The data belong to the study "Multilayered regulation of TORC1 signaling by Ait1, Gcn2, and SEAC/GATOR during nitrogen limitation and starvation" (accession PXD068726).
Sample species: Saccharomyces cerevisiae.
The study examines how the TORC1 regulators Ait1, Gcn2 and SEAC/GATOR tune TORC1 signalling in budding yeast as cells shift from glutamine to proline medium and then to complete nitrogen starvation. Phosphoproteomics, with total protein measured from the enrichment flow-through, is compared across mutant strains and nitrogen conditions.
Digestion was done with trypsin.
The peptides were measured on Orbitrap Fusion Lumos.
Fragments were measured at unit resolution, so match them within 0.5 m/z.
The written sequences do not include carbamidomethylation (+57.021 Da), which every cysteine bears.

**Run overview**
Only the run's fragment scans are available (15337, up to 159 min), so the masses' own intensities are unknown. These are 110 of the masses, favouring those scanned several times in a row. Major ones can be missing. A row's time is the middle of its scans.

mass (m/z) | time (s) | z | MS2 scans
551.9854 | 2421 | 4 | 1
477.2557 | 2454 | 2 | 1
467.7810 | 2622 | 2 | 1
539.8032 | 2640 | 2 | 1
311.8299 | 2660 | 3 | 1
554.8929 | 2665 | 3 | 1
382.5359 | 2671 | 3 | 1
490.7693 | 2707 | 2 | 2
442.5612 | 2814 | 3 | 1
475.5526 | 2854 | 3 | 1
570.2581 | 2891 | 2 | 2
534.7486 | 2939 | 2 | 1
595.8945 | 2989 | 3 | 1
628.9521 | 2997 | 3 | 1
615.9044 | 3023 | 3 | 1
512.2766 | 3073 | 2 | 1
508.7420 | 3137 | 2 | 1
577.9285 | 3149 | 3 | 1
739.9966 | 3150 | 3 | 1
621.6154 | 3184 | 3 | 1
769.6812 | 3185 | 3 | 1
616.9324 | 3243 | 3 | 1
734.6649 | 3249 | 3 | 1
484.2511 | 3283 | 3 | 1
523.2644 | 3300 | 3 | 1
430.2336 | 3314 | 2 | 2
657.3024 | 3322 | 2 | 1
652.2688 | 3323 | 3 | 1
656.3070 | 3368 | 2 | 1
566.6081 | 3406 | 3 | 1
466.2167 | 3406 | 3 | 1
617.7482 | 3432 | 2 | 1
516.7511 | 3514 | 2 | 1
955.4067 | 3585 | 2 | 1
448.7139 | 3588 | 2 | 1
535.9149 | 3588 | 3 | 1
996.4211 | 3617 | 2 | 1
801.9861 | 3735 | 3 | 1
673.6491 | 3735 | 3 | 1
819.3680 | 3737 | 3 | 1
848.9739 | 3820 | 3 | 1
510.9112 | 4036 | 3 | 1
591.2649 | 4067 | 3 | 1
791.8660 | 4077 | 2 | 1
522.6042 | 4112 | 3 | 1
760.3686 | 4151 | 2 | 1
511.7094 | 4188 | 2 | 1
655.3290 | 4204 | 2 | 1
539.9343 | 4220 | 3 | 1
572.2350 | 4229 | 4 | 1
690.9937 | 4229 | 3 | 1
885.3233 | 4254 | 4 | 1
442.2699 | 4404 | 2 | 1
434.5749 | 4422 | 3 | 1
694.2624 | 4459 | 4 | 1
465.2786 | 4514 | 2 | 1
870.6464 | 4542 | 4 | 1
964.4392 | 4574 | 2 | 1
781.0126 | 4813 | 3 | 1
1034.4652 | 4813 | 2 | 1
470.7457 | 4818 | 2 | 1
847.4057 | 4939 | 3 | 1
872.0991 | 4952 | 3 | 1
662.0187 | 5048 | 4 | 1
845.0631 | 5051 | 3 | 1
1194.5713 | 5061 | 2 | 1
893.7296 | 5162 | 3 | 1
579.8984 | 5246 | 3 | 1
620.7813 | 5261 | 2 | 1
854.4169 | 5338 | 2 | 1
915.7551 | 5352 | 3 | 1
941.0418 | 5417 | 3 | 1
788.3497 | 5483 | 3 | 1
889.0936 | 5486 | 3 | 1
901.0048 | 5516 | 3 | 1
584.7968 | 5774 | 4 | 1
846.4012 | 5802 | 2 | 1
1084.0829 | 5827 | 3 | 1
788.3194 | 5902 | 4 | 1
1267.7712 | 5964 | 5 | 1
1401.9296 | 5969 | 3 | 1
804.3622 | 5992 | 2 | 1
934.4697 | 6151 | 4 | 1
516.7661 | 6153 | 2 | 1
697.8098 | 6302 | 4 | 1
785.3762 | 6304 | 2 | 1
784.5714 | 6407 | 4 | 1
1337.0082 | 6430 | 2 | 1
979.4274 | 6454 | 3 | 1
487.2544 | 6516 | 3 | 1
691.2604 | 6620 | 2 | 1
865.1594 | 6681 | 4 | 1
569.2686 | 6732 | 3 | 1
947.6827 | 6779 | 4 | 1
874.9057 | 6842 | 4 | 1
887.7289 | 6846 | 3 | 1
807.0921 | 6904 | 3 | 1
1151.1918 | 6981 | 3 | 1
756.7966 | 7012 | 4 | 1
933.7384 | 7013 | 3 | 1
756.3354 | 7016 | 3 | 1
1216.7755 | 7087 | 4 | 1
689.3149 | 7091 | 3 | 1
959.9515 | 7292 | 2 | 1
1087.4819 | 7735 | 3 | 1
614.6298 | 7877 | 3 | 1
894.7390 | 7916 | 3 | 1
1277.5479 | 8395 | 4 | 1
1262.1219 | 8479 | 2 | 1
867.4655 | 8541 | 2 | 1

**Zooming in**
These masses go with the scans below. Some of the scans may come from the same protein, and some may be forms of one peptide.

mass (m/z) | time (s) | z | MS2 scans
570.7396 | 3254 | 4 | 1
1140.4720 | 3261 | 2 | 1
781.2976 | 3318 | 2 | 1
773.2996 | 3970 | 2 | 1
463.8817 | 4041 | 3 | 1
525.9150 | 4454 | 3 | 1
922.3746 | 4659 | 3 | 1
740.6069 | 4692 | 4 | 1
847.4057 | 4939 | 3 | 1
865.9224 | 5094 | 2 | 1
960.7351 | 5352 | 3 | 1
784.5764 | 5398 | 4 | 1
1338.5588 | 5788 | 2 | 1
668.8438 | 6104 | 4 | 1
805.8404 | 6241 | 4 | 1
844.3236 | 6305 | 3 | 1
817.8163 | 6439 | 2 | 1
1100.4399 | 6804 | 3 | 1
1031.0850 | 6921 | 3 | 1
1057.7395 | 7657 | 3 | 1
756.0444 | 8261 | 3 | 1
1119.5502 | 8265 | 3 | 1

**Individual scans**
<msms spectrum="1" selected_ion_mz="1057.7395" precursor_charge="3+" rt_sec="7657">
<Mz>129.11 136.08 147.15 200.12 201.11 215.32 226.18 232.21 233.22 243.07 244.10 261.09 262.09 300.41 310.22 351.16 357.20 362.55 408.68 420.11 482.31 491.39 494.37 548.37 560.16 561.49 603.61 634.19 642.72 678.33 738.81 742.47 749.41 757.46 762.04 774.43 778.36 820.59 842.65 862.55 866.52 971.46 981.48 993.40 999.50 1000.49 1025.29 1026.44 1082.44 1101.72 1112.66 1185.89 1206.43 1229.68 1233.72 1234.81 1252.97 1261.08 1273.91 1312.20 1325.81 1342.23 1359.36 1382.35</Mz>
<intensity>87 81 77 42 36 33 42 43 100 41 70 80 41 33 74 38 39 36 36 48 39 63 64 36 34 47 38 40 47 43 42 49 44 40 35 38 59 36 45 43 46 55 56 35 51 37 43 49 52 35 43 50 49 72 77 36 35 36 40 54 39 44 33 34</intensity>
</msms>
Possible peptides:
- FIEAT(ph)KESDEDS(ph)DADEFFDAEEAASDK - 0.45
- FIEATKES(ph)DEDS(ph)DADEFFDAEEAASDK - 0.35
- FIEAT(ph)KES(ph)DEDSDADEFFDAEEAASDK - 0.20
The peaks do not settle the modification site.
Ions assigned (top candidate): 233.22 = a2; 129.11 = y1-H2O; 261.09 = b2; 147.15 = y1; 1229.68 = y11; 491.39 = y5; 971.46 = y17++; 1082.44 = y10; 420.11 = y4; 749.41 = y7; 1025.29 = parent-H3PO4+++; 820.59 = y8

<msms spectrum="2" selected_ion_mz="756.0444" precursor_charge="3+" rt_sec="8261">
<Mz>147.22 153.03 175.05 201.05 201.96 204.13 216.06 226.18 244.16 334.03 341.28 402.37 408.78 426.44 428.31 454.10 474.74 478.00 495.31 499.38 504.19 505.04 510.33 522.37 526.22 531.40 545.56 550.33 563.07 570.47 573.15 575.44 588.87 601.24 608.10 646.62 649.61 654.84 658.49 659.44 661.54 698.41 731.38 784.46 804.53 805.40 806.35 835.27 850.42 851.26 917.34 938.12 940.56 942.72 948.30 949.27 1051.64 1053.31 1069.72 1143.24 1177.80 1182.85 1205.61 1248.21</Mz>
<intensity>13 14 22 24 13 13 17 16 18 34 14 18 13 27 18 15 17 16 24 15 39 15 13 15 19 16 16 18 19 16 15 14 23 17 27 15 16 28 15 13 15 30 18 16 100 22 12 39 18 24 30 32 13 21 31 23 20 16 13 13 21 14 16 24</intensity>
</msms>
Possible peptides:
- LSIT(ph)PQDIISSNIGENELSR - 0.85
- LS(ph)ITPQDIISSNIGENELSR - 0.05
The peaks do not settle the modification site.
Ions assigned (top candidate): 804.53 = y7; 835.27 = b7; 504.19 = y4; 948.30 = b8; 917.34 = y8; 201.05 = b2; 949.27 = b8 isotope; 805.40 = y7 isotope; 175.05 = y1; 526.22 = b10-H3PO4++; 850.42 = b8-H3PO4; 601.24 = y5-NH3; 1205.61 = y11; 505.04 = y4 isotope

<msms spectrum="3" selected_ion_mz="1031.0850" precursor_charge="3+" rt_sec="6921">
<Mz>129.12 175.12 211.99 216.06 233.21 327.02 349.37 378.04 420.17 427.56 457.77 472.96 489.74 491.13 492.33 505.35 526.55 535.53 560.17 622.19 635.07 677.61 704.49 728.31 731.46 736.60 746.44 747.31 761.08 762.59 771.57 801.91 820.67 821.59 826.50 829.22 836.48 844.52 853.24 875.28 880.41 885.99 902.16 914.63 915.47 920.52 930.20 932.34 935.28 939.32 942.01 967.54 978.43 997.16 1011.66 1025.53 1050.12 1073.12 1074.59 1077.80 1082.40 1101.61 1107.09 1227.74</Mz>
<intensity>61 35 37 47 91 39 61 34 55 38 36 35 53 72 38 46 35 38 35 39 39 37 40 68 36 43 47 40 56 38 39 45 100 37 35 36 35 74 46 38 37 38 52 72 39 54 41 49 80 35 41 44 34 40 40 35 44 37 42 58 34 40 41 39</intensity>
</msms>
Possible peptides:
- FIEAT(ph)KESDEDSDADEFFDAEEAASDK - 0.45
- FIEATKES(ph)DEDSDADEFFDAEEAASDK - 0.35
- FIEATKESDEDS(ph)DADEFFDAEEAASDK - 0.05
The peaks do not settle the modification site.
Ions assigned (top candidate): 233.21 = a2; 935.28 = y9; 491.13 = y5; 349.37 = y3; 761.08 = b14-H3PO4++; 420.17 = y4; 932.34 = b16++; 1082.40 = y10

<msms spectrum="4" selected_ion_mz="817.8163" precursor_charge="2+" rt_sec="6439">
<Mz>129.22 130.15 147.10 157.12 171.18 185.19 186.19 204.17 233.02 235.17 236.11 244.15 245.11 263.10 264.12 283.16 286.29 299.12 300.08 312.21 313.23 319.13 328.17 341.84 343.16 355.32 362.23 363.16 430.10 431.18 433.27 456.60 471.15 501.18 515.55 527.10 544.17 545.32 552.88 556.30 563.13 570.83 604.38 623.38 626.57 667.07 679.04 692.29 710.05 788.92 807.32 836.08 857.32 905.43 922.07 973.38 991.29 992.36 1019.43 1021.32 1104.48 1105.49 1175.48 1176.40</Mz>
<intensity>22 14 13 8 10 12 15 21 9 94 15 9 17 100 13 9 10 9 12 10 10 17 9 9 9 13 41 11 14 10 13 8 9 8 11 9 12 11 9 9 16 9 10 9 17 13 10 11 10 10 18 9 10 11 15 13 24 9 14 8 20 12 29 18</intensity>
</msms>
Possible peptides:
- DFVALS(ph)DDEDEDGK - 0.99
Ions assigned: 263.10 = b2; 235.17 = a2; 362.23 = b3; 1175.48 = y11-H3PO4; 991.29 = y9-H3PO4; 204.17 = y2; 1104.48 = y10-H3PO4; 1176.40 = y11-H3PO4 isotope; 807.32 = y7; 319.13 = y3; 245.11 = b2-H2O; 563.13 = y5; 186.19 = y2-H2O; 147.10 = y1; 433.27 = b4; 1105.49 = y10-H3PO4 isotope; 692.29 = y6; 363.16 = b3 isotope; 992.36 = y9-H3PO4 isotope; 552.88 = y10-H3PO4++

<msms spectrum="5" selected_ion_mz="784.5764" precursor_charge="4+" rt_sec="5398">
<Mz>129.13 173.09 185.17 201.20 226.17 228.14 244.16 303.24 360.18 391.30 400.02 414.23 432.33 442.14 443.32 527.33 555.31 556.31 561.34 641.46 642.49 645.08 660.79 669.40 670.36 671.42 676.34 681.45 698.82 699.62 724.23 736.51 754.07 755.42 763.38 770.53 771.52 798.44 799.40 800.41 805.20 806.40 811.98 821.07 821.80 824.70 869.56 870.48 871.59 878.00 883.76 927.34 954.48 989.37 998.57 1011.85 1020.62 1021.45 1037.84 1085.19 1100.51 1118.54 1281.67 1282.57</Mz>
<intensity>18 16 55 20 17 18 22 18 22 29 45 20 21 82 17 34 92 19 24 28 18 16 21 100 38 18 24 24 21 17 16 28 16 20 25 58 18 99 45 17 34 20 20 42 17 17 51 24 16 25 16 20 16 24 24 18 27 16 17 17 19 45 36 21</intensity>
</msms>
Possible peptides:
- RDGLLNEAEGDNIDEDYES(ph)DEDEERK - 0.99
Ions assigned: 669.40 = b6; 798.44 = b7; 555.31 = b5; 442.14 = b4; 869.56 = b8; 799.40 = b7 isotope; 1118.54 = y9-H3PO4; 400.02 = b7++; 821.07 = y13-H3PO4++ or b15++; 670.36 = b6 isotope; 805.20 = y6; 527.33 = a5; 641.46 = y10-H3PO4++ or a6; 1020.62 = y17-H3PO4++; 763.38 = y12-H3PO4++; 998.57 = b9; 561.34 = y4; 870.48 = b8 isotope; 989.37 = y8-H3PO4; 676.34 = y5; 244.16 = a2; 432.33 = y3; 806.40 = y6 isotope; 414.23 = y3-H2O or a4; 556.31 = b5 isotope; 303.24 = y2; 129.13 = a1 or y1-H2O; 443.32 = b4 isotope; 1085.19 = y18-H3PO4++

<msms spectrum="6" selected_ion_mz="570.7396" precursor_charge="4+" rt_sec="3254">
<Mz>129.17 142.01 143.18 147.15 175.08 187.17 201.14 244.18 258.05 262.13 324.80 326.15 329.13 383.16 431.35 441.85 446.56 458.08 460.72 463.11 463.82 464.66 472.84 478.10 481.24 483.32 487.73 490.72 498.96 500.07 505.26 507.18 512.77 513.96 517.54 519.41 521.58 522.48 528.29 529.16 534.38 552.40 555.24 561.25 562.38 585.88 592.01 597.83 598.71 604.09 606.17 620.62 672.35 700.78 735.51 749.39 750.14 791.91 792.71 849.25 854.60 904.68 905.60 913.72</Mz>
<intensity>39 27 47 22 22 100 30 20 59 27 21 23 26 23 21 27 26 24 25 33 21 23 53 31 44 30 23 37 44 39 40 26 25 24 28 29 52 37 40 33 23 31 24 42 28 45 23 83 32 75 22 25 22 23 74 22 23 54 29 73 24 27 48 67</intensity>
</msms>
Possible peptides:
- AADVENLS(ph)DDDEHRQNESR - 0.99
Ions assigned: 735.51 = y12-H3PO4++; 258.05 = b3; 143.18 = b2; 585.88 = y9++; 561.25 = y13+++; 505.26 = y4; 262.13 = y2; 700.78 = y11++; 175.08 = y1; 463.82 = y7++

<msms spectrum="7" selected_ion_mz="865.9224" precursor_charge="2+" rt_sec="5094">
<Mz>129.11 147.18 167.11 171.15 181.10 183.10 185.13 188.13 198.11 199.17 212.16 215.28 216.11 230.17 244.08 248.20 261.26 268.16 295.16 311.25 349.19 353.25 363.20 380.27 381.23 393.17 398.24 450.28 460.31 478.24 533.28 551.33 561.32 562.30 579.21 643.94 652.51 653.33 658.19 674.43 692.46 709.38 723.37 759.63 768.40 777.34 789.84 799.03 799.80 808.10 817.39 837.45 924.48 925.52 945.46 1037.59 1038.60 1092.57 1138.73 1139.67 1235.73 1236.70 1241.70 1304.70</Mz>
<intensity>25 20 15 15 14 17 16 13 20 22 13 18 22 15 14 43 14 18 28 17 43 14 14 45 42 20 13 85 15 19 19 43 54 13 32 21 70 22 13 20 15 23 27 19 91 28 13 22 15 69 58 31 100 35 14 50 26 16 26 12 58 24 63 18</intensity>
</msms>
Possible peptides:
- QSIS(ph)PTLSNATTTTTK - 0.90
- QS(ph)ISPTLSNATTTTTK - 0.10
The peaks do not settle the modification site.
Ions assigned (top candidate): 924.48 = y9; 450.28 = y4; 652.51 = y6; 1235.73 = y12; 817.39 = parent-H3PO4++; 1037.59 = y10; 551.33 = y5; 248.20 = y2; 349.19 = y3; 925.52 = y9 isotope; 837.45 = y8; 723.37 = y7; 1138.73 = y11; 1038.60 = y10 isotope; 129.11 = y1-H2O; 1236.70 = y12 isotope; 709.38 = b7-H3PO4; 216.11 = b2; 653.33 = y6 isotope; 199.17 = b2-NH3; 198.11 = b2-H2O; 147.18 = y1; 478.24 = b4-H2O; 533.28 = y5-H2O; 1304.70 = y13-H3PO4; 311.25 = b3-H2O; 230.17 = y2-H2O; 188.13 = a2; 398.24 = b4-H3PO4; 1139.67 = y11 isotope

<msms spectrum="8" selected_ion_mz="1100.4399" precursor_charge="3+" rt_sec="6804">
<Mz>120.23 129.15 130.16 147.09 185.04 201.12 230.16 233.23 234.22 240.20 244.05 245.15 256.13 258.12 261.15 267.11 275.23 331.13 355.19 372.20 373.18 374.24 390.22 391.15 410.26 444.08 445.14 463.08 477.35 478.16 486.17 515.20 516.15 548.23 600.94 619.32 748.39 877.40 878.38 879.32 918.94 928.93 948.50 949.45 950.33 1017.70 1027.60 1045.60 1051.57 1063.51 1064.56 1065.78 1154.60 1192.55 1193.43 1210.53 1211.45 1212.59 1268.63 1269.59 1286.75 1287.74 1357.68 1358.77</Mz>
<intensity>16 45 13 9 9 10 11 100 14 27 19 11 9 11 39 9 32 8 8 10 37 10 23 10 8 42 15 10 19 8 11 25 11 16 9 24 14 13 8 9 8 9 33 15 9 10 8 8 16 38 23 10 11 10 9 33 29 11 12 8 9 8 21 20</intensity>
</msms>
Possible peptides:
- FIEATKES(ph)DEDS(ph)DADEFFDAEEAASDKK - 0.45
- FIEAT(ph)KESDEDS(ph)DADEFFDAEEAASDKK - 0.35
- FIEAT(ph)KES(ph)DEDSDADEFFDAEEAASDKK - 0.20
The peaks do not settle the modification site.
Ions assigned (top candidate): 233.23 = a2; 129.15 = y1-H2O; 261.15 = b2; 1063.51 = y10; 948.50 = y9; 1210.53 = y11; 275.23 = y2; 1211.45 = y11 isotope; 619.32 = y6; 390.22 = y3 or b3; 1064.56 = y10 isotope; 1357.68 = y12; 1358.77 = y12 isotope; 477.35 = y4; 548.23 = y5; 949.45 = y9 isotope; 748.39 = y7; 877.40 = y8; 372.20 = b3-H2O or y3-H2O; 1192.55 = y11-H2O; 147.09 = y1; 928.93 = y17-H3PO4++; 410.26 = b7++; 878.38 = y8 isotope

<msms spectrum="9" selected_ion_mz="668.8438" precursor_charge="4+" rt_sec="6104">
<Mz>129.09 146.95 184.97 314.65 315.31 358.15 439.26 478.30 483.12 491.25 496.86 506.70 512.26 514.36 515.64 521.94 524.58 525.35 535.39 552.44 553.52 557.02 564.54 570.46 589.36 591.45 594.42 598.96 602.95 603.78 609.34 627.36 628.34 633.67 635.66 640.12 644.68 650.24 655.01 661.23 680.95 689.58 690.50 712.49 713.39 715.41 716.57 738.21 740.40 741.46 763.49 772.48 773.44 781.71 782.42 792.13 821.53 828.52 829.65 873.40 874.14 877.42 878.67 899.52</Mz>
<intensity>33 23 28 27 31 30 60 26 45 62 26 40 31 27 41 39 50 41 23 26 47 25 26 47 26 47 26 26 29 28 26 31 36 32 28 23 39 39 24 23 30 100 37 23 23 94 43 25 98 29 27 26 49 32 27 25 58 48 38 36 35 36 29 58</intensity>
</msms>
Possible peptides:
- DREILLHNGPYS(ph)PSLALSHGLSSK isolated at M+1 - 0.95
Ions assigned: 689.58 = b12-H3PO4++; 740.40 = b6; 715.41 = y7; 491.25 = y5; 439.26 = b7++; 899.52 = y9; 828.52 = y8; 716.57 = y7 isotope; 628.34 = y6; 877.42 = b7; 129.09 = y1-H2O; 627.36 = b5; 358.15 = y7++; 741.46 = b6 isotope; 514.36 = b4; 763.49 = y15-H3PO4++; 314.65 = y6++ or b5++; 598.96 = y12++ or y17+++; 609.34 = b5-H2O; 792.13 = y16-H3PO4++; 738.21 = b12++ or b13-H3PO4++; 655.01 = b11++

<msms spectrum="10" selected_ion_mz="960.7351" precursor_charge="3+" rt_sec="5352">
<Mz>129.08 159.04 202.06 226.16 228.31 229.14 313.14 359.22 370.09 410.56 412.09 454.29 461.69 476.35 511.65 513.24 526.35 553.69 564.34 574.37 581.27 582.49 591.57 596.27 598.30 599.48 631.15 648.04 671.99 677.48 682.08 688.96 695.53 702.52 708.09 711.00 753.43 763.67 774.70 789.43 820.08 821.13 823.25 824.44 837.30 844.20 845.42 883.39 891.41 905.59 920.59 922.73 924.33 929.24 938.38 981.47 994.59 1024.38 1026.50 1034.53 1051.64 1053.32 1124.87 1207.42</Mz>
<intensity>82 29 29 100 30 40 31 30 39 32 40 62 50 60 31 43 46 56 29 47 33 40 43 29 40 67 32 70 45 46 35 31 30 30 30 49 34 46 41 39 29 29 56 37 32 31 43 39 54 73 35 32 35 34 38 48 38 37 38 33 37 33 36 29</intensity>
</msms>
Possible peptides:
- KLNNQPQVETEANEES(ph)DDANS(ph)M(ox)IK - 0.50
- KLNNQPQVET(ph)EANEESDDANS(ph)M(ox)IK - 0.35
The peaks do not settle the modification site.
Ions assigned (top candidate): 129.08 = y1-H2O; 476.35 = y4-H3PO4; 891.41 = y8-H3PO4; 574.37 = y4; 526.35 = b9++; 598.30 = b5; 1051.64 = b9; 695.53 = b6

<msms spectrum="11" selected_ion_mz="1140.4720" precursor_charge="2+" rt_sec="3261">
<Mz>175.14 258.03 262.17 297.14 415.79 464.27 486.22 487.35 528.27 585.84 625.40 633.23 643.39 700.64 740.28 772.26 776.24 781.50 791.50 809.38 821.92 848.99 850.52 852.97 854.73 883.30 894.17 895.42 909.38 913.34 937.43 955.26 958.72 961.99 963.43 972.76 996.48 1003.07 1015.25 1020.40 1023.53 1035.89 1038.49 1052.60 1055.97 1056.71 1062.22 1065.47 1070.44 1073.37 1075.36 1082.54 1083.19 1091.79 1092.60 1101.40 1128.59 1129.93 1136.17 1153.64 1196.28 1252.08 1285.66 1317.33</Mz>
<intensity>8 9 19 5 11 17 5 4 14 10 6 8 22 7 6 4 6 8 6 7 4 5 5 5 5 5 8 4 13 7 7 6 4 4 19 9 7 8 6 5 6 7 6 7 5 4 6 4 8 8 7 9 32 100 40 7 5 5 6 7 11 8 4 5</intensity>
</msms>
The same neutral mass as scan 6, in a different charge state and at about the same time. Shared peaks include that scan's b3, y1, y2 and y9++.
Possible peptides:
- AADVENLS(ph)DDDEHRQNESR - 0.99
Ions assigned: 1091.79 = parent-H3PO4++; 643.39 = y10++; 262.17 = y2; 909.38 = y7-NH3; 585.84 = y9++; 258.03 = b3; 633.23 = y5; 175.14 = y1; 1038.49 = y8-NH3; 1055.97 = y18-H3PO4++; 486.22 = b5; 848.99 = y14-H3PO4++; 772.26 = y6-NH3; 1285.66 = y10

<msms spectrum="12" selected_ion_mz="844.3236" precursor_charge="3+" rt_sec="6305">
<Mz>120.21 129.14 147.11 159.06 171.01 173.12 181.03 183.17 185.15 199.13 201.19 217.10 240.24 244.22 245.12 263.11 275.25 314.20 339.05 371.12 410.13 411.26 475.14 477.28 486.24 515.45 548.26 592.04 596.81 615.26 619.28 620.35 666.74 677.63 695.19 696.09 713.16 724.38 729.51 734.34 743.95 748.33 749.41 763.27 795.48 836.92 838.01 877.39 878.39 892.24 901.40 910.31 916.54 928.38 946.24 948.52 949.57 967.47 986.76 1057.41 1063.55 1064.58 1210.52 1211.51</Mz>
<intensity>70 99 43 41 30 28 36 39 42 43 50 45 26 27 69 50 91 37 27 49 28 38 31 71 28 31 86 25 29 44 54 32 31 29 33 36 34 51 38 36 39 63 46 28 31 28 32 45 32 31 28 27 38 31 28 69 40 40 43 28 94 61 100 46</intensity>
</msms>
Possible peptides:
- ESDEDS(ph)DADEFFDAEEAASDKK isolated at M+1 - 0.75
- ES(ph)DEDSDADEFFDAEEAASDKK isolated at M+1 - 0.25
The peaks do not settle the modification site.
Ions assigned (top candidate): 1210.52 = y11; 129.14 = y1-H2O; 1063.55 = y10; 275.25 = y2; 548.26 = y5; 477.28 = y4; 120.21 = immonium F; 948.52 = y9; 748.33 = y7; 1064.58 = y10 isotope; 619.28 = y6; 1211.51 = y11 isotope; 877.39 = y8; 217.10 = b2; 147.11 = y1; 949.57 = y9 isotope; 743.95 = y13++; 734.34 = b12++; 878.39 = y8 isotope; 838.01 = parent-H2O+++; 892.24 = b15++; 596.81 = y11-H2O++ or y16+++; 946.24 = b9-H3PO4; 836.92 = y15++

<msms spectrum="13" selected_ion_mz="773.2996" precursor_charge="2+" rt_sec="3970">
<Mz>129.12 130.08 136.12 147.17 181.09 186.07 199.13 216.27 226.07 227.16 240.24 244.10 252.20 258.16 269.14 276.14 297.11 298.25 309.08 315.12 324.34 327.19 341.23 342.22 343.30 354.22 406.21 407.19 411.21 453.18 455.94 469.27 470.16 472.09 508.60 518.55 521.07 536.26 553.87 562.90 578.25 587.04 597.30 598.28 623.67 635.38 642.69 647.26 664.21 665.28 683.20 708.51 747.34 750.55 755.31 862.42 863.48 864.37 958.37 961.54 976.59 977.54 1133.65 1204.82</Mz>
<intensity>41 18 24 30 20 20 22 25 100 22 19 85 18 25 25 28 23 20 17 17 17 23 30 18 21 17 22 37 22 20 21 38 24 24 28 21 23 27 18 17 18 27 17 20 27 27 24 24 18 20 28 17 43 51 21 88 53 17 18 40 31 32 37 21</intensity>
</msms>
Possible peptides:
- ENAGDVDT(ph)QEMEK - 0.99
Ions assigned: 226.07 = b2-H2O; 862.42 = y7-H3PO4; 244.10 = b2; 863.48 = y7-H3PO4 isotope; 747.34 = y6-H3PO4; 129.12 = y1-H2O; 961.54 = y8-H3PO4; 469.27 = b5-H2O; 407.19 = y3; 147.17 = y1; 276.14 = y2; 683.20 = b7-H2O; 536.26 = y4; 258.16 = y2-H2O; 647.26 = y5-NH3; 297.11 = b3-H2O; 664.21 = y5; 315.12 = b3; 354.22 = b4-H2O

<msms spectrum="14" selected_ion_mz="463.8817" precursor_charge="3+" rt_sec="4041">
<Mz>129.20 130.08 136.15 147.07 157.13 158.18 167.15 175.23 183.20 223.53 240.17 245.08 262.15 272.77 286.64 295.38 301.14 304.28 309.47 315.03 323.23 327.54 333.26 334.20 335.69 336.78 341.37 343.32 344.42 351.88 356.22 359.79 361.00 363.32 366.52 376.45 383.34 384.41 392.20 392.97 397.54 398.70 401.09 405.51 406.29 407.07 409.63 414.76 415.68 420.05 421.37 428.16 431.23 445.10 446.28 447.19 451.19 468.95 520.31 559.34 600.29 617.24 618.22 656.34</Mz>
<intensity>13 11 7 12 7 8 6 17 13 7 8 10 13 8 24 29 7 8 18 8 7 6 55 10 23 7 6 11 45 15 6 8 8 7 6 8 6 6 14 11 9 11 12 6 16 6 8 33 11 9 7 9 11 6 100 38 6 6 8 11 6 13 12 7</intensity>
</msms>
Possible peptides:
- EKT(ph)QS(ph)PILASR - 0.99
Ions assigned: 446.28 = y4; 333.26 = y3; 447.19 = y4 isotope; 175.23 = y1; 262.15 = y2; 559.34 = y5 or b10-H3PO4++; 240.17 = b2-H2O; 363.32 = y7-H3PO4++; 157.13 = y1-H2O; 656.34 = y6

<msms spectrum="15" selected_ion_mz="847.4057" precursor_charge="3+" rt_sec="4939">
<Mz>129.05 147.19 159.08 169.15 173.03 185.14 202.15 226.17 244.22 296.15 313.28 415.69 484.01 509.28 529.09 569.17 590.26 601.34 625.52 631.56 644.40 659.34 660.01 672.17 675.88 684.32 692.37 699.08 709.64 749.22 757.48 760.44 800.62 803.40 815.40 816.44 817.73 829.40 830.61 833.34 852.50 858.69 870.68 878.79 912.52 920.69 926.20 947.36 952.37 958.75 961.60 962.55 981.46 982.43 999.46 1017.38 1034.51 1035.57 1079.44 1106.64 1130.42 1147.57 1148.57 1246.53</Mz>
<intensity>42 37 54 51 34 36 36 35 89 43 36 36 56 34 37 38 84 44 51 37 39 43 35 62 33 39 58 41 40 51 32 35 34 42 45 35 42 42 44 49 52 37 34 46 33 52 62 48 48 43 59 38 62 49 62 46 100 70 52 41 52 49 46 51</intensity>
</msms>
Possible peptides:
- RSTSNLSS(ph)PSPVVLSNNEQESAR isolated at M+1 - 0.50
- RSTSNLS(ph)SPSPVVLSNNEQESAR isolated at M+1 - 0.40
The peaks do not settle the modification site.
Ions assigned (top candidate): 1034.51 = y9; 590.26 = y5; 1035.57 = y9 isotope; 999.46 = b10-H3PO4; 1079.44 = b10-H2O; 1246.53 = y11; 833.34 = y7; 1147.57 = y10 or b21++; 947.36 = y8; 815.40 = b8-H3PO4; 659.34 = b6; 129.05 = a1; 173.03 = b3++

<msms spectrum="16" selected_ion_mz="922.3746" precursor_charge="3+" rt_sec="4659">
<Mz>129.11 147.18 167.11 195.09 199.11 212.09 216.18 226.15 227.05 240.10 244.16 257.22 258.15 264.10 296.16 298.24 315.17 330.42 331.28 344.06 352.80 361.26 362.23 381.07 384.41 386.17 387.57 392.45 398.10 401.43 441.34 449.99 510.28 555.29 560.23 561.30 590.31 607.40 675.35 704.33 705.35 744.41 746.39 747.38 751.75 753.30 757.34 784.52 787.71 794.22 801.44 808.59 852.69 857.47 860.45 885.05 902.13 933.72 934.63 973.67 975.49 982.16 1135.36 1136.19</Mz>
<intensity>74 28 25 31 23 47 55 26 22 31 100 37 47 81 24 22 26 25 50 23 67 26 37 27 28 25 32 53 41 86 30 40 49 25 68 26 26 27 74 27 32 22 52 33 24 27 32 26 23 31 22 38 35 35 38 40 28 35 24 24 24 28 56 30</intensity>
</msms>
Possible peptides: no peptide assigned

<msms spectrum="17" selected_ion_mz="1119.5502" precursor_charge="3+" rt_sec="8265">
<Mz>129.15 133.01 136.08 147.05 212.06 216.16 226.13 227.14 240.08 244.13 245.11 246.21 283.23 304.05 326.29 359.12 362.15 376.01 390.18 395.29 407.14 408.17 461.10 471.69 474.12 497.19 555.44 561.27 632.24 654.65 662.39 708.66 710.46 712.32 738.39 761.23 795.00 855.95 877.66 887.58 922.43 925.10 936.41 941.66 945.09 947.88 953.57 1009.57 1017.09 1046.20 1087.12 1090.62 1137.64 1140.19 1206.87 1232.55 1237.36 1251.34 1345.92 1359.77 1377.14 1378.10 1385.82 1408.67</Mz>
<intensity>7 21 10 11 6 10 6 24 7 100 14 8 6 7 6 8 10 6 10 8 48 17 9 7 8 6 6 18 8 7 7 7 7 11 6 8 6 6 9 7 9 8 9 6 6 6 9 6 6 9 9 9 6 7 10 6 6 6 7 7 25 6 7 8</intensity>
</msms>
Possible peptides:
- DQYVPEVS(ph)ALDLSRSNGVLNVDNQTSDLVK isolated at M+1 - 0.45
- DQYVPEVSALDLSRS(ph)NGVLNVDNQTSDLVK isolated at M+1 - 0.25
- DQYVPEVSALDLS(ph)RSNGVLNVDNQTSDLVK isolated at M+1 - 0.20
The peaks do not settle the modification site.
Ions assigned (top candidate): 244.13 = b2; 407.14 = b3; 1377.14 = y25++; 227.14 = b2-NH3; 561.27 = y5; 408.17 = b3 isotope; 147.05 = y1; 390.18 = b3-NH3; 136.08 = immonium Y; 216.16 = a2; 359.12 = y3; 474.12 = y4; 662.39 = y6; 129.15 = y1-H2O; 226.13 = b2-H2O; 1232.55 = y11

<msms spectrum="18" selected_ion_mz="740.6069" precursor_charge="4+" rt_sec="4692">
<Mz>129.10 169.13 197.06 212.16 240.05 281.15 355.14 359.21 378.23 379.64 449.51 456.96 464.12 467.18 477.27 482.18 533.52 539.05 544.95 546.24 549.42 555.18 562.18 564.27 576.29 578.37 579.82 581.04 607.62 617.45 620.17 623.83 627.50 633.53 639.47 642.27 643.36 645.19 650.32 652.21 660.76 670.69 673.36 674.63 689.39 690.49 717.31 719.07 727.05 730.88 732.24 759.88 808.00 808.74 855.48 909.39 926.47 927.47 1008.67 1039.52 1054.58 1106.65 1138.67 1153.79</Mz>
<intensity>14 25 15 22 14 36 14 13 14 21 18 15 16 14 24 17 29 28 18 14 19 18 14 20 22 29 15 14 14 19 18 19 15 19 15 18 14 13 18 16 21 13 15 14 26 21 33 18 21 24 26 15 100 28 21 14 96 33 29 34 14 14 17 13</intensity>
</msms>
Possible peptides:
- S(ph)PNSNPAPVSNSIPGNHAVIPNHTNTSR - 0.90
- SPNS(ph)NPAPVSNSIPGNHAVIPNHTNTSR - 0.05
The peaks do not settle the modification site.
Ions assigned (top candidate): 808.00 = y15++; 926.47 = y8; 281.15 = b3-H3PO4; 1039.52 = y9; 927.47 = y8 isotope; 1008.67 = y19++ or b20-H2O++; 578.37 = y5; 477.27 = y4; 650.32 = b7-H3PO4; 1138.67 = y10; 482.18 = b5-H3PO4; 759.88 = y14++; 1106.65 = y21++; 562.18 = b5-H2O

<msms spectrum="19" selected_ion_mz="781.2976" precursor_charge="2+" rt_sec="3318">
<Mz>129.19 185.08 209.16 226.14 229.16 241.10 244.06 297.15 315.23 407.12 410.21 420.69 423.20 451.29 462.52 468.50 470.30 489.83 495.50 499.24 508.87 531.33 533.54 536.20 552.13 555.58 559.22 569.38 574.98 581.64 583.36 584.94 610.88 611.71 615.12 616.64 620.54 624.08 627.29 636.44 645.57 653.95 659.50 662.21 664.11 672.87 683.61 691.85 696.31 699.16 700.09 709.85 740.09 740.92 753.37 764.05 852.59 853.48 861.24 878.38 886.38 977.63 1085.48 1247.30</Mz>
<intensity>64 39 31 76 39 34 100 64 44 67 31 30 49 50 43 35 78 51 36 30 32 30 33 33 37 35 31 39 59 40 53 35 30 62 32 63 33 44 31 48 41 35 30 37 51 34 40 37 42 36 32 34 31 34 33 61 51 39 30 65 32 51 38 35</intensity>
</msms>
Against scan 13, this peptide measures about 16.00 Da heavier. Recurring here: that scan's b2 and b3. Moved by the same mass: that scan's y3 to 423.20, y4 to 552.13.
Possible peptides:
- ENAGDVDT(ph)QEM(ox)EK - 0.99
Ions assigned: 244.06 = b2; 226.14 = b2-H2O; 878.38 = y7-H3PO4; 297.15 = b3-H2O; 129.19 = y1-H2O; 423.20 = y3; 315.23 = b3; 552.13 = y4; 1247.30 = y10; 610.88 = y11-H3PO4++; 861.24 = y6

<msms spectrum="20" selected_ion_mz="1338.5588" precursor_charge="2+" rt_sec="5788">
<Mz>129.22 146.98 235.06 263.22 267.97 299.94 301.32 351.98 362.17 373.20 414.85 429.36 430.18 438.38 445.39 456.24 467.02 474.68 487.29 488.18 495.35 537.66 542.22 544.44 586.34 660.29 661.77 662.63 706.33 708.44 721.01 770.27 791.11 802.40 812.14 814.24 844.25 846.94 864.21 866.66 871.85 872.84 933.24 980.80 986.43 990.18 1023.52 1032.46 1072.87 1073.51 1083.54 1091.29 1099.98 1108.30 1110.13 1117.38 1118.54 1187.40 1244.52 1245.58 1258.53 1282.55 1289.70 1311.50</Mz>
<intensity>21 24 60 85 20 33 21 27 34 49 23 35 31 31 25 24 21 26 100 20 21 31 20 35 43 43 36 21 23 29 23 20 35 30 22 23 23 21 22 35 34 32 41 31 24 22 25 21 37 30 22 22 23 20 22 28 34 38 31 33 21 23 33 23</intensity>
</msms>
Possible peptides:
- DFVALS(ph)DDEDEDGKQNCAVGGPEK isolated at M+1 - 0.99
Ions assigned: 487.29 = y5; 263.22 = b2; 235.06 = a2; 373.20 = y3; 586.34 = y6; 1187.40 = b10; 362.17 = b3; 1244.52 = y12; 802.40 = y15++; 146.98 = y1; 488.18 = y5 isotope

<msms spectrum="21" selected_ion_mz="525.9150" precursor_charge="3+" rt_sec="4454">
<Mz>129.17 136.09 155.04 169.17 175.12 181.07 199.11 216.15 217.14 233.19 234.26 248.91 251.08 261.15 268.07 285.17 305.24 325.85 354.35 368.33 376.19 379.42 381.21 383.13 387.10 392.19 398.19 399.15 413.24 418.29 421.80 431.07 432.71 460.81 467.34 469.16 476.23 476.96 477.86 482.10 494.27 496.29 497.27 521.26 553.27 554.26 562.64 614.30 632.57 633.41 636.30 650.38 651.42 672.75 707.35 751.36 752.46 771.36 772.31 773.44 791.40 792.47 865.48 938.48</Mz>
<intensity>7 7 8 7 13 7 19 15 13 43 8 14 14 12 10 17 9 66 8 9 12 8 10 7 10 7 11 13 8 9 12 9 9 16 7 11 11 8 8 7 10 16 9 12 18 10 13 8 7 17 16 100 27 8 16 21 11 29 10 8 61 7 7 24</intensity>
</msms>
Possible peptides:
- SQS(ph)LSEITPGPHSR - 0.55
- SQSLS(ph)EITPGPHSR - 0.40
The peaks do not settle the modification site.
Ions assigned (top candidate): 650.38 = y6; 325.85 = y6++; 651.42 = y6 isotope; 751.36 = y7; 199.11 = b2-NH3; 553.27 = y5; 285.17 = b3-H3PO4; 496.29 = y4; 216.15 = b2; 399.15 = y3; 175.12 = y1; 376.19 = y7++; 398.19 = b4-H3PO4; 752.46 = y7 isotope; 381.21 = y3-H2O; 432.71 = y8++; 413.24 = b7++; 614.30 = b6-H3PO4; 383.13 = b3

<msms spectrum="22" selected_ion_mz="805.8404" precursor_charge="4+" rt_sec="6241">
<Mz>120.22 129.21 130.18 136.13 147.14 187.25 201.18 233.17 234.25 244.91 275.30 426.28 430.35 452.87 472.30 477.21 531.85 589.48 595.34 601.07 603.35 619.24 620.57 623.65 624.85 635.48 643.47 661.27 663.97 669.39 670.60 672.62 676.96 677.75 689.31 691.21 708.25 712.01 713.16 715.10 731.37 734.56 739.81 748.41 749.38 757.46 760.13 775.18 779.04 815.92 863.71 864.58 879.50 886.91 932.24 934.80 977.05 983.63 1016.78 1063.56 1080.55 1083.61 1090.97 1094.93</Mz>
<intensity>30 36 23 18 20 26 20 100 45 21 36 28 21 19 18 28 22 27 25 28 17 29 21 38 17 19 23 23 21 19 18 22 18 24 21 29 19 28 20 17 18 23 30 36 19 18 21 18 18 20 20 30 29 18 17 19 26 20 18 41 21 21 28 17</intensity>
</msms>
Possible peptides:
- FIEATKES(ph)DEDSDADEFFDAEEAASDKK isolated at M+1 - 0.30
- FIEAT(ph)KESDEDSDADEFFDAEEAASDKK isolated at M+1 - 0.25
- FIEATKESDEDS(ph)DADEFFDAEEAASDKK isolated at M+1 - 0.25
The peaks do not settle the modification site.
Ions assigned (top candidate): 233.17 = a2; 1063.56 = y10; 748.41 = y7; 129.21 = y1-H2O; 275.30 = y2; 120.22 = immonium F; 619.24 = y6; 477.21 = y4; 147.14 = y1; 749.38 = y7 isotope; 731.37 = y7-NH3; 886.91 = y23+++; 932.24 = b16++

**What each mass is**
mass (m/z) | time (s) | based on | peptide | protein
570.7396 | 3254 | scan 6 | AADVENLS(ph)DDDEHRQNESR | BUD3
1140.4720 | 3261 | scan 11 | AADVENLS(ph)DDDEHRQNESR | BUD3
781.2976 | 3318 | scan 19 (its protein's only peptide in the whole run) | ENAGDVDT(ph)QEM(ox)EK | FEX1 (or a close relative) (rests on one peptide)
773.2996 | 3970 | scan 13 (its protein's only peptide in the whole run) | ENAGDVDT(ph)QEMEK | FEX1 (or a close relative) (rests on one peptide)
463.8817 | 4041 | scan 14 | EKT(ph)QS(ph)PILASR | HOS4
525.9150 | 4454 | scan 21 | SQS(ph)LSEITPGPHSR (site uncertain) | SWH1
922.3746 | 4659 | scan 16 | no label | -
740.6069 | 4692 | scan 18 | S(ph)PNSNPAPVSNSIPGNHAVIPNHTNTSR (site uncertain) | SIS2
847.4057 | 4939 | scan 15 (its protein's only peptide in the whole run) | RSTSNLSS(ph)PSPVVLSNNEQESAR isolated at M+1 (site uncertain) | SGM1 (rests on one peptide)
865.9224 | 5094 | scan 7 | QSIS(ph)PTLSNATTTTTK (site uncertain) | SIS2
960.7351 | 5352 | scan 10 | KLNNQPQVETEANEES(ph)DDANS(ph)M(ox)IK (site uncertain) | SWH1
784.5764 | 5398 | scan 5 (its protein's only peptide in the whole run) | RDGLLNEAEGDNIDEDYES(ph)DEDEERK | MFT1 (rests on one peptide)
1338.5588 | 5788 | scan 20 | DFVALS(ph)DDEDEDGKQNCAVGGPEK isolated at M+1 | BUD3
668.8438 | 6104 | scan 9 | DREILLHNGPYS(ph)PSLALSHGLSSK isolated at M+1 | SWH1
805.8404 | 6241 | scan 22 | FIEATKES(ph)DEDSDADEFFDAEEAASDKK isolated at M+1 (only a guess) | SWH1, if the peptide is right
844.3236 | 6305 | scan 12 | ESDEDS(ph)DADEFFDAEEAASDKK isolated at M+1 (site uncertain) | SWH1
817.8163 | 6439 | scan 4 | DFVALS(ph)DDEDEDGK | BUD3
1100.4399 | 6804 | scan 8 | FIEATKES(ph)DEDS(ph)DADEFFDAEEAASDKK (site uncertain) | SWH1
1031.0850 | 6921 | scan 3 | FIEAT(ph)KESDEDSDADEFFDAEEAASDK (site uncertain) | SWH1
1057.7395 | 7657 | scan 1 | FIEAT(ph)KESDEDS(ph)DADEFFDAEEAASDK (site uncertain) | SWH1
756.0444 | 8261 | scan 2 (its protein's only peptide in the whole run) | LSIT(ph)PQDIISSNIGENELSR (site uncertain) | YPK3 (rests on one peptide)
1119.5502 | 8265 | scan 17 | DQYVPEVS(ph)ALDLSRSNGVLNVDNQTSDLVK isolated at M+1 (site uncertain) | RPS17B (or a close relative)

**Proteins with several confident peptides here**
- Scans 1, 3, 8, 9, 10, 12 and 21: 6 peptides of Oxysterol-binding protein homolog 1 (SWH1, P35845). These scans cover residues 383-406, 488-501, 663-686 and 701-728 of its 1188 residues. Scan 22 may belong here too.
- Scans 4, 6, 11 and 20: 3 peptides of Bud site selection protein 3 (BUD3, P25558). These scans cover residues 1068-1086 and 1609-1632 of its 1636 residues.
- Scans 7 and 18: 2 peptides of Phosphopantothenoylcysteine decarboxylase subunit SIS2 (SIS2, P36024). These scans cover residues 53-68 and 121-148 of its 562 residues.